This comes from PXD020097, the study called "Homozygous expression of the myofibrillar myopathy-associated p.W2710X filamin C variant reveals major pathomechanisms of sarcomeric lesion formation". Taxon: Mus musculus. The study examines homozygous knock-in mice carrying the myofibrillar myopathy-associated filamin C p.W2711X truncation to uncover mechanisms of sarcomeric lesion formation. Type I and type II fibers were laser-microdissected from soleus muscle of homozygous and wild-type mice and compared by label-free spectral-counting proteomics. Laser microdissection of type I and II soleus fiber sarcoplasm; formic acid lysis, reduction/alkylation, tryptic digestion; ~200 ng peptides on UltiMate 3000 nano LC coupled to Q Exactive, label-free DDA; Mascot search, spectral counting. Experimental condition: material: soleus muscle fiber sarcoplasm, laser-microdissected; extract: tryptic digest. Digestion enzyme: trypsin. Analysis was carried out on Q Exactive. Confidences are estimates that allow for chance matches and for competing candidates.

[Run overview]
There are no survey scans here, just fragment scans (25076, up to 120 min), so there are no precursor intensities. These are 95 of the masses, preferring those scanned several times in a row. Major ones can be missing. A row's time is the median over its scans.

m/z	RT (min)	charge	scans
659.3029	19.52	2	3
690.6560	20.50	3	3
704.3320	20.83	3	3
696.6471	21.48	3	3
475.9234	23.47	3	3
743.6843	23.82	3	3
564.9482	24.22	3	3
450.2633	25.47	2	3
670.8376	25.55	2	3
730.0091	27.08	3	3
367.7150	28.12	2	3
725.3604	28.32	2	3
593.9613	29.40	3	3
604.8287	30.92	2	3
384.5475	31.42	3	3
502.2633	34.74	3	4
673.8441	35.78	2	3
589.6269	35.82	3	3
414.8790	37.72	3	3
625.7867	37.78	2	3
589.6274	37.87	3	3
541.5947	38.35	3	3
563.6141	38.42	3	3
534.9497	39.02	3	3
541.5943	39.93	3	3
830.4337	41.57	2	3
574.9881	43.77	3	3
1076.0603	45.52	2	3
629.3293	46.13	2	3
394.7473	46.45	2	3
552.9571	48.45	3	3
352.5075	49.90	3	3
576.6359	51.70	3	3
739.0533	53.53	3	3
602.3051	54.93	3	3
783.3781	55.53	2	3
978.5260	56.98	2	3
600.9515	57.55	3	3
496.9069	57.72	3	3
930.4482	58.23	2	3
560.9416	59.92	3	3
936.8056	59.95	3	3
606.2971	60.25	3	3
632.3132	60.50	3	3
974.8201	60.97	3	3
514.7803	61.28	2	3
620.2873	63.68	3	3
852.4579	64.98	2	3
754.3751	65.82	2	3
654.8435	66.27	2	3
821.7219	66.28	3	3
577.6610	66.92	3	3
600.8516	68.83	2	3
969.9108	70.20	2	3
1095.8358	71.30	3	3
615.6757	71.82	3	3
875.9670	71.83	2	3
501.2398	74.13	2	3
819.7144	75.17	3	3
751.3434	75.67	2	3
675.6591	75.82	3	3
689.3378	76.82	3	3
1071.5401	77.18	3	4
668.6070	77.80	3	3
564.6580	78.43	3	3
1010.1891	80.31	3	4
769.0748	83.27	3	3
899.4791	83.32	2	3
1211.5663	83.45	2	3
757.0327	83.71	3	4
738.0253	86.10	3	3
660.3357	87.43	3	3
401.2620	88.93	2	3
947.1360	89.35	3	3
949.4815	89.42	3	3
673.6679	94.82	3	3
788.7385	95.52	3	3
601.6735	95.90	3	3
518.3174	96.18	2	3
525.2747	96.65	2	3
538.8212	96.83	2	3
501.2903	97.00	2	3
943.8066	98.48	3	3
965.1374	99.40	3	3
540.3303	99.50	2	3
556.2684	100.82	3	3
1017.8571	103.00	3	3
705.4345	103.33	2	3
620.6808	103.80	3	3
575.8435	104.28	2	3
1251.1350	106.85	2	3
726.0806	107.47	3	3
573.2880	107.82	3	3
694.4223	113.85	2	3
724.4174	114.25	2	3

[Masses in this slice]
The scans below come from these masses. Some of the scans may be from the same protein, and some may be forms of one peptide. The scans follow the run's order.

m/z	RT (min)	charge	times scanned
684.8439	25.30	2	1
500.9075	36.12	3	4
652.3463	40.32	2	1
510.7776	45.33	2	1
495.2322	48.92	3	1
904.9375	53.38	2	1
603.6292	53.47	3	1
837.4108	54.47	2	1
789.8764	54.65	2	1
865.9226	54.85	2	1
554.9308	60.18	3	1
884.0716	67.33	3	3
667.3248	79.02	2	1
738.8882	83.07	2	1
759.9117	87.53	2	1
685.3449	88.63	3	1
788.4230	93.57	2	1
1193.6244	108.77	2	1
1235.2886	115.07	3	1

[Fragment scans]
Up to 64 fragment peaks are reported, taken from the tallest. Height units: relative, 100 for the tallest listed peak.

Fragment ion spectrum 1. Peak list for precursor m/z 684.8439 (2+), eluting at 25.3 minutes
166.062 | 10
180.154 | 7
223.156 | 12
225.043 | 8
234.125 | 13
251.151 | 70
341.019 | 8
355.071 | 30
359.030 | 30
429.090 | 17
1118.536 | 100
Peak identities:
1118.536 y9+
251.151 b2+ +LH
223.156 a2+
Peptide call: LHPEDFPEKEK
Assignment confidence: about even

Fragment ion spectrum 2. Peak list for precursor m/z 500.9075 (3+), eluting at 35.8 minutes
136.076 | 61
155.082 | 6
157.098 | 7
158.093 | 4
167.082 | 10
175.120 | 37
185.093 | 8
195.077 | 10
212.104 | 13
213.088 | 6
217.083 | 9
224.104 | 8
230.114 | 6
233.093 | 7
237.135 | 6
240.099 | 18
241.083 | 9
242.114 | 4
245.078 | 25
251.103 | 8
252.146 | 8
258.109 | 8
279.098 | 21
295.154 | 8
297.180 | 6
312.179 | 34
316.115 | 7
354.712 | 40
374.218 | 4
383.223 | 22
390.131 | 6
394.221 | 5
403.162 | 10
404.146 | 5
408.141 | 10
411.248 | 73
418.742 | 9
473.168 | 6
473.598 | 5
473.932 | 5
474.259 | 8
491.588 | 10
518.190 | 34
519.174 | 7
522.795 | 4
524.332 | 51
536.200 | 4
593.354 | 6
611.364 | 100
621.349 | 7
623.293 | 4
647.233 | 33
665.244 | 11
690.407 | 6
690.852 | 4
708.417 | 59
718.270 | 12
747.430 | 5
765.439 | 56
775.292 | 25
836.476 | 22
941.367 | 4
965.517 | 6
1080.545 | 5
Peak identities:
175.120 y1+ +R
312.179 y2+ +H
411.248 y3+ +V
524.332 y4+ +I
611.364 y5+ +S
708.417 y6+ +P
354.712 y6++
765.439 y7+ +G
383.223 y7++
836.476 y8+ +A
418.742 y8++
965.517 y9+ +E
1080.545 y10+ +D
258.109 b2+ +QE
536.200 b4+ +YD
665.244 b5+ +E
158.093 y1-NH3+
295.154 y2-NH3+
394.221 y3-NH3+
593.354 y5-H2O+
297.180 y5-H2O++
690.407 y6-H2O+
747.430 y7-H2O+
374.218 y7-H2O++
474.259 y9-H2O++
240.099 b2-H2O+
241.083 b2-NH3+
403.162 b3-H2O+
404.146 b3-NH3+
518.190 b4-H2O+
519.174 b4-NH3+
647.233 b5-H2O+
718.270 b6-H2O+
775.292 b7-H2O+
230.114 a2+
155.082 int(GP)
157.098 int(PS-CO)
167.082 int(PS-H2O)
185.093 int(PS)
217.083 int(DE-CO)
224.104 int(GPS-H2O)
237.135 int(VH)
242.114 int(GPS)
245.078 int(DE)
251.103 int(YD-CO)
279.098 int(YD)
316.115 int(DEA)
390.131 int(EYD-H2O)
408.141 int(EYD)
136.076 imm(Y)
Peptide call: QEYDEAGPSIVHR
Assignment confidence: almost certain

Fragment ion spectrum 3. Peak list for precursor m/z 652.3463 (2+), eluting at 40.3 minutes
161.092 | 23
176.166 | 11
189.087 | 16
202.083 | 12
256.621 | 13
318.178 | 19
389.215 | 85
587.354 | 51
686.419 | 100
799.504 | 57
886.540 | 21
Peak identities:
318.178 y3+ +GNK
389.215 y4+ +A
587.354 y6+ +VV
686.419 y7+ +V
799.504 y8+ +I
886.540 y9+ +S
189.087 b2+ +TS
161.092 a2+
202.083 int(NS)
Peptide call: TSDNSIVVVAGNK
Assignment confidence: almost certain

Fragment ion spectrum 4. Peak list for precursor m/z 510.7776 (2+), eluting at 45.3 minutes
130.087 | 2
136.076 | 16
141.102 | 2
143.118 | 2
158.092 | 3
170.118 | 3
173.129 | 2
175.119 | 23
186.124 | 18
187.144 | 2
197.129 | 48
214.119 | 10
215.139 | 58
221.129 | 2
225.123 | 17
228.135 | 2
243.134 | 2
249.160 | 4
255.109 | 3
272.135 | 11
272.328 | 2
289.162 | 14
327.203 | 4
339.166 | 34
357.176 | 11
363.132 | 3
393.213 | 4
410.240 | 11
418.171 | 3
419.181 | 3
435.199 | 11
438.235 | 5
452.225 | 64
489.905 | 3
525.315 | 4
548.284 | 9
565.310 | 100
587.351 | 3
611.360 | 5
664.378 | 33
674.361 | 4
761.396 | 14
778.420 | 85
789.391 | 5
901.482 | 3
Peak identities:
175.119 y1+ +R
565.310 y4+ +NIY
664.378 y5+ +V
778.420 y6+ +N
243.134 b2+ +EL
357.176 b3+ +N
158.092 y1-NH3+
548.284 y4-NH3+
761.396 y6-NH3+
225.123 b2-H2O+
339.166 b3-H2O+
438.235 b4-H2O+
215.139 a2+
186.124 int(NV-CO)
214.119 int(NV)
228.135 int(LN)
327.203 int(LNV)
136.076 imm(Y)
Peptide call: ELNVNIYR
Assignment confidence: about even
Competing matches: ELNVINYR, about even
Two adjacent residues could be the other way round.

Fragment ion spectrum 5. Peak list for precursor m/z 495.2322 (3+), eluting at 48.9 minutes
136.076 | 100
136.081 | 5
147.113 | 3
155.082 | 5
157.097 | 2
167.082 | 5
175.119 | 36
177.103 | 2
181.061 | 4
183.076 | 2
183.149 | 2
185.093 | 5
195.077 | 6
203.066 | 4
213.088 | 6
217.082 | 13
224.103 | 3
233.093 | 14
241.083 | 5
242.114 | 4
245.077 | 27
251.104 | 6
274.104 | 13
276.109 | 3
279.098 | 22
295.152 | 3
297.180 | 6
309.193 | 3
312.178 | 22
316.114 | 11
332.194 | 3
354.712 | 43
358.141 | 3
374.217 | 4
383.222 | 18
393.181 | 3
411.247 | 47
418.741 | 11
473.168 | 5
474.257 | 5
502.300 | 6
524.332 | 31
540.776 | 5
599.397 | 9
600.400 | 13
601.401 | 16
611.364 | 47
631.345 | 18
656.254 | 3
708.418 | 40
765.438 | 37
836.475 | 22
Against scan 2, this peptide measures about 17.03 Da lighter. Recurring here: scan 2's y4+, y5+, y6+, y6++, y7+, y7++, y8+ and y8++. Moved by the same mass: that scan's b2+ to 241.083.
Peak identities:
175.119 y1+ +R
312.178 y2+ +H
411.247 y3+ +V
524.332 y4+ +I
611.364 y5+ +S
708.418 y6+ +P
354.712 y6++
765.438 y7+ +G
383.222 y7++
836.475 y8+ +A
418.741 y8++
540.776 y10++ +DE
241.083 b2+ +(pyro)-QE
295.152 y2-NH3+
297.180 y5-H2O++
374.217 y7-H2O++
474.257 y9-H2O++
213.088 a2+
155.082 int(GP)
157.097 int(PS-CO)
167.082 int(PS-H2O)
185.093 int(PS)
217.082 int(DE-CO)
224.103 int(GPS-H2O)
242.114 int(GPS)
245.077 int(DE)
251.104 int(YD-CO)
279.098 int(YD)
316.114 int(DEA)
136.076 imm(Y)
Peptide call: (pyro)-QEYDEAGPSIVHR
Assignment confidence: almost certain

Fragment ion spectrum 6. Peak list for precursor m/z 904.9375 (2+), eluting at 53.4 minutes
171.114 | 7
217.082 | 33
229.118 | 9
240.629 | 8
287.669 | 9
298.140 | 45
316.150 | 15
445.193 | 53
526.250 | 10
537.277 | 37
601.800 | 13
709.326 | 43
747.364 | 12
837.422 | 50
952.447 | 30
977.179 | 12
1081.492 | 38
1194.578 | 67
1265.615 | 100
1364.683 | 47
Peak identities:
537.277 y4+
709.326 y6+ +GD
837.422 y7+ +K
952.447 y8+ +D
1081.492 y9+ +E
1194.578 y10+ +L
1265.615 y11+ +A
1364.683 y12+ +V
747.364 y13++ +E
217.082 b2+ +DT
316.150 b3+ +V
445.193 b4+ +E
298.140 b3-H2O+
526.250 b5-H2O+
171.114 int(VA)
229.118 int(VE)
Peptide call: DTVEVALEDKGDNTFR
Assignment confidence: almost certain

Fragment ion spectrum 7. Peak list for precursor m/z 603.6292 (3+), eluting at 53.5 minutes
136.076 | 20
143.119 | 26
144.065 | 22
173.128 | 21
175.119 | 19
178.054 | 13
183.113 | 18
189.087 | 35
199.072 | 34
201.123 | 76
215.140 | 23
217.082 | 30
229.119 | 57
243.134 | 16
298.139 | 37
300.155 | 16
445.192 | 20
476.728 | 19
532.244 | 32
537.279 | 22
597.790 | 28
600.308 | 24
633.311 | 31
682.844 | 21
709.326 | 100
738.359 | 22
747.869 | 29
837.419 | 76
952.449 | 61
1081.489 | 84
The same neutral mass as scan 6, at another charge and at about the same time. Recurring here: scan 6's b2+, b4+, y4+, y6+, y7+, y8+ and y9+.
Peak identities:
175.119 y1+ +R
537.279 y4+ +NTF
709.326 y6+ +GD
837.419 y7+ +K
952.449 y8+ +D
476.728 y8++
1081.489 y9+ +E
597.790 y10++ +L
633.311 y11++ +A
682.844 y12++ +V
217.082 b2+ +DT
445.192 b4+ +VE
532.244 y9-H2O++
738.359 y13-H2O++
199.072 b2-H2O+
298.139 b3-H2O+
189.087 a2+
173.128 int(TV-CO)
183.113 int(TV-H2O)
201.123 int(TV)
215.140 int(LE-CO)
229.119 int(VE)
243.134 int(LE)
300.155 int(EVA)
Peptide call: DTVEVALEDKGDNTFR
Assignment confidence: almost certain

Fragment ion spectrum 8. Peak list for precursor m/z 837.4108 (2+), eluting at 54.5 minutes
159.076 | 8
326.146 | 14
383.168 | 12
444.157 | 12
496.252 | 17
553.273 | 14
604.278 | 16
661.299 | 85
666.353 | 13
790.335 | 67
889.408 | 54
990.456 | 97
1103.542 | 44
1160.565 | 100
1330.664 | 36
Peak identities:
604.278 y5+
661.299 y6+ +G
790.335 y7+ +E
889.408 y8+ +V
990.456 y9+ +T
1103.542 y10+ +L
1160.565 y11+ +G
1330.664 y13+ +GL
326.146 b5-H2O+
383.168 b6-H2O+
496.252 b7-H2O+
553.273 b8-H2O+
666.353 b9-H2O+
159.076 int(GT)
444.157 int(EGPC(cam))
Peptide call: GAGTGGLGLTVEGPC(cam)EAK
Assignment confidence: highly likely

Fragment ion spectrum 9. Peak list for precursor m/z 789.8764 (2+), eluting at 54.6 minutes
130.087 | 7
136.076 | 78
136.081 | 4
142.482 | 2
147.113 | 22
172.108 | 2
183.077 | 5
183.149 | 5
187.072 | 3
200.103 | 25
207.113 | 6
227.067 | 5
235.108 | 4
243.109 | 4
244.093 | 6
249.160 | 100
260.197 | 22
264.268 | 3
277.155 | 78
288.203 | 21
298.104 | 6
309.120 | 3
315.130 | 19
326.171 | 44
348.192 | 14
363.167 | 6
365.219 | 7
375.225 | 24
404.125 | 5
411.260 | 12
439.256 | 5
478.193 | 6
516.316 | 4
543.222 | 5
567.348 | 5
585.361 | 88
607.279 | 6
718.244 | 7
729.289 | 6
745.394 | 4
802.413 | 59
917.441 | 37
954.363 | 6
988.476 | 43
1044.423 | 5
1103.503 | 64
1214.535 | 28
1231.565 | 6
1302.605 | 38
Peak identities:
147.113 y1+ +K
260.197 y2+ +I
375.225 y3+ +D
585.361 y5+ +PI
745.394 y6+ +C(cam)
802.413 y7+ +G
917.441 y8+ +D
988.476 y9+ +A
1103.503 y10+ +D
1231.565 y11+ +Q
1302.605 y12+ +A
277.155 b2+ +LY
348.192 b3+ +A
130.087 y1-NH3+
567.348 y5-H2O+
1214.535 y11-NH3+
607.279 y11-H2O++
249.160 a2+
172.108 int(AQ-CO)
187.072 int(DA)
200.103 int(AQ)
207.113 int(YA-CO)
235.108 int(YA)
244.093 int(QD)
315.130 int(AQD)
326.171 int(PID)
363.167 int(YAQ)
404.125 int(ADGC(cam))
439.256 int(PIDI)
478.193 int(YAQD)
136.076 imm(Y)
Peptide call: LYAQDADGC(cam)PIDIK
Assignment confidence: almost certain

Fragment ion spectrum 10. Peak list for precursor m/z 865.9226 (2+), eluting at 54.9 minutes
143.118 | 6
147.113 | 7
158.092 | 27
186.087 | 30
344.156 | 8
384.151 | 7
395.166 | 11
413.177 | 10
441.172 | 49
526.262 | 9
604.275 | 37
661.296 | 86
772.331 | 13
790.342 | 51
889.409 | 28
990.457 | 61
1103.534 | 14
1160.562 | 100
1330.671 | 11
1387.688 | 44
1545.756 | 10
Peak identities: no assignments
Peptide call: not identified

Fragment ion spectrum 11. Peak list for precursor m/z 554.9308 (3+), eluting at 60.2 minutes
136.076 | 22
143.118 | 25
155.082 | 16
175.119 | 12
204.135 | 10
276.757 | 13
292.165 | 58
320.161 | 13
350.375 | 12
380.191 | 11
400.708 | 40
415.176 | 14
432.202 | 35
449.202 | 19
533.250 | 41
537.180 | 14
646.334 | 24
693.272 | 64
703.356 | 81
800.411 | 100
Peak identities:
175.119 y1+ +R
432.202 y3+ +PC(cam)
533.250 y4+ +T
646.334 y5+ +L
703.356 y6+ +G
800.411 y7+ +P
400.708 y7++
320.161 b2+ +(cam)-VY
449.202 b3+ +E
693.272 b5+ +ED
415.176 y3-NH3+
292.165 a2+
155.082 int(PG)
537.180 int(YEED)
136.076 imm(Y)
Peptide call: (cam)-VYEEDAVPGLTPC(cam)R
Assignment confidence: more likely than not

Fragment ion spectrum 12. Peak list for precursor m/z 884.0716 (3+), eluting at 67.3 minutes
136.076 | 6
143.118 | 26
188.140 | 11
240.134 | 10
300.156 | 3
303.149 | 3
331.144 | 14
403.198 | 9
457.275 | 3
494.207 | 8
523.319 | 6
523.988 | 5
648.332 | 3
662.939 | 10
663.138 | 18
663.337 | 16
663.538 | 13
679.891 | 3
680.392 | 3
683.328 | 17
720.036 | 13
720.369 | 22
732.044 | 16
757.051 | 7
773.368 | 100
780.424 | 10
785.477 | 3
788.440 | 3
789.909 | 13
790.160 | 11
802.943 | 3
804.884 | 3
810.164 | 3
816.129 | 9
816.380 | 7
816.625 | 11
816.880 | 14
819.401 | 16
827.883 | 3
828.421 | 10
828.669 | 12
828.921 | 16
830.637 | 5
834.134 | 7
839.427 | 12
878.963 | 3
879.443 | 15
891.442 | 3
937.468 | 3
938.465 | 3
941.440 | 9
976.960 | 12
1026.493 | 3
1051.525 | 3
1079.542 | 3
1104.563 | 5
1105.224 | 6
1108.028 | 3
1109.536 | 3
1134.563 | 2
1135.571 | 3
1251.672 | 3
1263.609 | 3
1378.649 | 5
Peak identities: no assignments
Peptide call: no peptide assigned

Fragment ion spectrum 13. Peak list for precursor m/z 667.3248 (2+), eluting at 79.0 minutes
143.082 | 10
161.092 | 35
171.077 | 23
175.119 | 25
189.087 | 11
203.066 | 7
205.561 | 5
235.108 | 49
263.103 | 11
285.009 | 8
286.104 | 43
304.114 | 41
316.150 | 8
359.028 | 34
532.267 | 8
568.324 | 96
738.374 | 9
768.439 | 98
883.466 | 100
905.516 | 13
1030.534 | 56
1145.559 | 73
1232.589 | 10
Peak identities:
175.119 y1+ +R
568.324 y4+ +FFV
768.439 y6+ +TV
883.466 y7+ +D
1030.534 y8+ +F
1145.559 y9+ +D
1232.589 y10+ +S
189.087 b2+ +TS
304.114 b3+ +D
171.077 b2-H2O+
286.104 b3-H2O+
161.092 a2+
203.066 int(SD)
235.108 int(DF-CO)
263.103 int(DF)
316.150 int(DTV)
Peptide call: TSDFDTVFFVR
Assignment confidence: almost certain

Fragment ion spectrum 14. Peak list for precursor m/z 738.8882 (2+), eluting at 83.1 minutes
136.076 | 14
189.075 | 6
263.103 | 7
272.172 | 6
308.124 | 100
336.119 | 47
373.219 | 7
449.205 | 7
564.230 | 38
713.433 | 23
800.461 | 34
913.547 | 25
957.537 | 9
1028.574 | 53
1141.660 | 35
Peak identities:
272.172 y2+ +PR
373.219 y3+ +T
713.433 y7+
800.461 y8+ +S
913.547 y9+ +I
1028.574 y10+ +D
1141.660 y11+ +I
336.119 b2+ +(cam)-DY
449.205 b3+ +I
564.230 b4+ +D
308.124 a2+
136.076 imm(Y)
Peptide call: (cam)-DYIDISVAVATPR
Assignment confidence: more likely than not

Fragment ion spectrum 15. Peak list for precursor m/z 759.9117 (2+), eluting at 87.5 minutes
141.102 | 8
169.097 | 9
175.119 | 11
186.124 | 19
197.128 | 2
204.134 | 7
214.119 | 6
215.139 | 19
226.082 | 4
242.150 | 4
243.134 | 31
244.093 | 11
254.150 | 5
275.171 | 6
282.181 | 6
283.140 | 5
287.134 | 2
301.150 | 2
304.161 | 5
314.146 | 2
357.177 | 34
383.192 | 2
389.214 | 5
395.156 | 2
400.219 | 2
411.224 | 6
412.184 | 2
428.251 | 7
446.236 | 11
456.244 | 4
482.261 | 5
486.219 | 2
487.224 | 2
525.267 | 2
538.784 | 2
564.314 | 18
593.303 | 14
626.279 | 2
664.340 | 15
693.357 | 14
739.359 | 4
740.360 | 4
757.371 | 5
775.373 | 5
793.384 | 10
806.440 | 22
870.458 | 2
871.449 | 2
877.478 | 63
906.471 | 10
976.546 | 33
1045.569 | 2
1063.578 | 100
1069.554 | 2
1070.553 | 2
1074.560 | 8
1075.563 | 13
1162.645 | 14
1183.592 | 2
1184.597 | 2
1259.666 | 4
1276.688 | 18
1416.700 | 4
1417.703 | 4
Peak identities:
175.119 y1+ +R
304.161 y2+ +E
564.314 y4+ +FL
693.357 y5+ +E
806.440 y6+ +L
877.478 y7+ +A
976.546 y8+ +V
1063.578 y9+ +S
1162.645 y10+ +V
1276.688 y11+ +N
243.134 b2+ +LE
357.177 b3+ +N
456.244 b4+ +V
287.134 y2-NH3+
400.219 y3-NH3+
1045.569 y9-H2O+
1259.666 y11-NH3+
525.267 b5-H2O+
215.139 a2+
428.251 a4+
186.124 int(NV-CO)
214.119 int(NV)
226.082 int(EN-H2O)
244.093 int(EN)
283.140 int(NVS-H2O)
301.150 int(NVS)
Peptide call: LENVSVALEFLER
Assignment confidence: almost certain

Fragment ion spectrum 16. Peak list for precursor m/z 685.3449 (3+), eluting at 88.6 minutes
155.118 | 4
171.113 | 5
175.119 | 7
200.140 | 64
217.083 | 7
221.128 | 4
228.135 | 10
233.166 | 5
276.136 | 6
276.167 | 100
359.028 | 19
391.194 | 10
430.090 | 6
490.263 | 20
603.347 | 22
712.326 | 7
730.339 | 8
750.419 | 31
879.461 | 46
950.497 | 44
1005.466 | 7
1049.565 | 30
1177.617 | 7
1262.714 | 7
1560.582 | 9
Peak identities:
175.119 y1+ +R
276.167 y2+ +T
391.194 y3+ +D
490.263 y4+ +V
603.347 y5+ +I
750.419 y6+ +F
879.461 y7+ +E
950.497 y8+ +A
1049.565 y9+ +V
1177.617 y10+ +Q
228.135 b2+ +(cam)-GL
730.339 b7+
1005.466 b9+ +FQ
712.326 b7-H2O+
200.140 a2+
171.113 int(VA)
217.083 int(SE)
276.136 int(FQ)
Peptide call: (cam)-GLSEGQTFQVAEFIVDTR
Assignment confidence: about even
Competing matches: GLSE(cam)GQTFQVAEFIVDTR, less likely
The peaks do not settle the modification site.

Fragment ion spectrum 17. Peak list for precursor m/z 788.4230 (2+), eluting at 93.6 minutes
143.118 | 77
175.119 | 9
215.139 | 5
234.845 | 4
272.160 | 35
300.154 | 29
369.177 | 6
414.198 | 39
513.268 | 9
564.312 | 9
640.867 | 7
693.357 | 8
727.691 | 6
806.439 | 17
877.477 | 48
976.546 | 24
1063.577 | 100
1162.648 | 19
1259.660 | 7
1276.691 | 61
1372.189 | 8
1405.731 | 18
Against scan 15, the neutral mass is about 57.02 Da heavier. Recurring here: scan 15's y4+, y5+, y6+, y7+, y8+, y9+, y10+ and y11+. Shifted by that mass: that scan's b2+ to 300.154, b3+ to 414.198, b4+ to 513.268.
Peak identities:
175.119 y1+ +R
564.312 y4+ +FLE
693.357 y5+ +E
806.439 y6+ +L
877.477 y7+ +A
976.546 y8+ +V
1063.577 y9+ +S
1162.648 y10+ +V
1276.691 y11+ +N
1405.731 y12+ +E
300.154 b2+ +(cam)-LE
414.198 b3+ +N
513.268 b4+ +V
1259.660 y11-NH3+
143.118 a1+
272.160 a2+
Peptide call: (cam)-LENVSVALEFLER
Assignment confidence: more likely than not

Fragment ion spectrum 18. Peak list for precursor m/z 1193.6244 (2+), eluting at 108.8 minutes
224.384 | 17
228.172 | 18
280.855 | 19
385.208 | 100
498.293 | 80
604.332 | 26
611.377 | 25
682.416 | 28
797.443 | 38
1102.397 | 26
Peak identities:
604.332 y5+
385.208 b3+ +(cam)-VVE
498.293 b4+ +L
611.377 b5+ +L
682.416 b6+ +A
797.443 b7+ +D
228.172 a2+
Peptide call: (cam)-VVELLADIVQNSSLEDSQIEK
Assignment confidence: about even

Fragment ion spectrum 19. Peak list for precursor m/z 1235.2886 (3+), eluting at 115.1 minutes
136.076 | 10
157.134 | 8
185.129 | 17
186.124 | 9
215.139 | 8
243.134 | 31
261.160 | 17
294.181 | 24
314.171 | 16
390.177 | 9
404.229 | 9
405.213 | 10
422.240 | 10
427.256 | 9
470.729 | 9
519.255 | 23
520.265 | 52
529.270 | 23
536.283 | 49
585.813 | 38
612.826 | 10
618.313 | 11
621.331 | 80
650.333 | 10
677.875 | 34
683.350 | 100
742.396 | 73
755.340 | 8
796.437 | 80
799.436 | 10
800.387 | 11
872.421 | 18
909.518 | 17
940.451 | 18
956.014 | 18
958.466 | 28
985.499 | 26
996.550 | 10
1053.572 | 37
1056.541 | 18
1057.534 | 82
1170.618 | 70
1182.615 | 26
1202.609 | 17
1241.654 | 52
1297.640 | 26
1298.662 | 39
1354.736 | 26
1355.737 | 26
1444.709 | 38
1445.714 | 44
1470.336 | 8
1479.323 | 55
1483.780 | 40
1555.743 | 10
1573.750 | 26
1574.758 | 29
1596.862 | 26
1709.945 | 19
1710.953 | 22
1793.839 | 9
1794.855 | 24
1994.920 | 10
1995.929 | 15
Peak identities:
294.181 y2+ +FK
422.240 y3+ +Q
536.283 y4+ +N
683.350 y5+ +F
796.437 y6+ +I
909.518 y7+ +I
996.550 y8+ +S
1053.572 y9+ +G
1182.615 y10+ +E
1297.640 y11+ +D
1444.709 y12+ +F
1573.750 y13+ +E
1793.839 y15+ +GY
1994.920 y17+ +NS
186.124 b1+ +(cam)-K
800.387 b7+
958.466 b9+ +AS
1057.534 b10+ +V
529.270 b10++
1170.618 b11+ +I
585.813 b11++
1241.654 b12+ +A
621.331 b12++
1354.736 b13+ +L
677.875 b13++
1483.780 b14+ +E
742.396 b14++
1596.862 b15+ +L
1709.945 b16+ +L
956.014 b18++ +NS
404.229 y3-H2O+
405.213 y3-NH3+
519.255 y4-NH3+
1555.743 y13-H2O+
940.451 b9-H2O+
470.729 b9-H2O++
520.265 b10-H2O++
1445.714 b27-H2O++
157.134 int(IA-CO)
185.129 int(IA)
215.139 int(LE-CO)
243.134 int(LE)
261.160 int(IF)
314.171 int(ALE)
390.177 int(FNQ)
427.256 int(IALE)
136.076 imm(Y)
1355.737 b13+ 13C
1574.758 y13+ 13C
1710.953 b16+ 13C
1995.929 y17+ 13C
Peptide call: (cam)-KPPTFGDASVIALELLNSGYEFDEGSIIFNQFK
Assignment confidence: about even
Competing matches: K(cam)PPTFGDASVIALELLNSGYEFDEGSIIFNQFK, less likely
The peaks do not settle the modification site.

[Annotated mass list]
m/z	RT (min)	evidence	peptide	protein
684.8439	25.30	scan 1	LHPEDFPEKEK (uncertain)	Ndufc2, if the peptide is right
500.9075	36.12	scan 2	QEYDEAGPSIVHR	Acta1 (or a close relative)
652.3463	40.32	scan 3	TSDNSIVVVAGNK	Mybpc2
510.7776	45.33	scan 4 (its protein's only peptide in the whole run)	ELNVNIYR (uncertain)	Htr2c, if the peptide is right (rests on one peptide)
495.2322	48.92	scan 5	(pyro)-QEYDEAGPSIVHR	Acta1 (or a close relative)
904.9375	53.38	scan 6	DTVEVALEDKGDNTFR	Flnc
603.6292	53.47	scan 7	DTVEVALEDKGDNTFR	Flnc
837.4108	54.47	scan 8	GAGTGGLGLTVEGPC(cam)EAK	Flnc (or a close relative)
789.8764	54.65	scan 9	LYAQDADGC(cam)PIDIK	Flnc
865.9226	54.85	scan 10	not assigned	-
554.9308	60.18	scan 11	(cam)-VYEEDAVPGLTPC(cam)R (uncertain)	Uqcrc1, if the peptide is right
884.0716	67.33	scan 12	not assigned	-
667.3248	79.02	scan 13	TSDFDTVFFVR	Mybpc2
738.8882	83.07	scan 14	(cam)-DYIDISVAVATPR (uncertain)	Dlst, if the peptide is right
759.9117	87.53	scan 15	LENVSVALEFLER	Flnc
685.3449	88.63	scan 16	(cam)-GLSEGQTFQVAEFIVDTR (uncertain)	Flnc, if the peptide is right
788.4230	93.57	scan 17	(cam)-LENVSVALEFLER (uncertain)	Flnc, if the peptide is right
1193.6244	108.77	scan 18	(cam)-VVELLADIVQNSSLEDSQIEK (only a guess)	Uqcrc1, if the peptide is right
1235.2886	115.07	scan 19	(cam)-KPPTFGDASVIALELLNSGYEFDEGSIIFNQFK (only a guess)	Atp5f1c, if the peptide is right

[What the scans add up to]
- Scans 3 and 13: 2 peptides of Myosin-binding protein C, fast-type (Mybpc2, Q5XKE0). These scans cover residues 544-556 and 885-895 of its 1136 residues.
- Scans 6, 7, 8, 9 and 15: 4 peptides of Filamin-C (Flnc, Q8VHX6). These scans cover residues 98-110, 423-438, 705-718 and 1090-1107 of its 2726 residues. 1 of the peptides could also come from a close relative. Scans 16 and 17 may belong here too.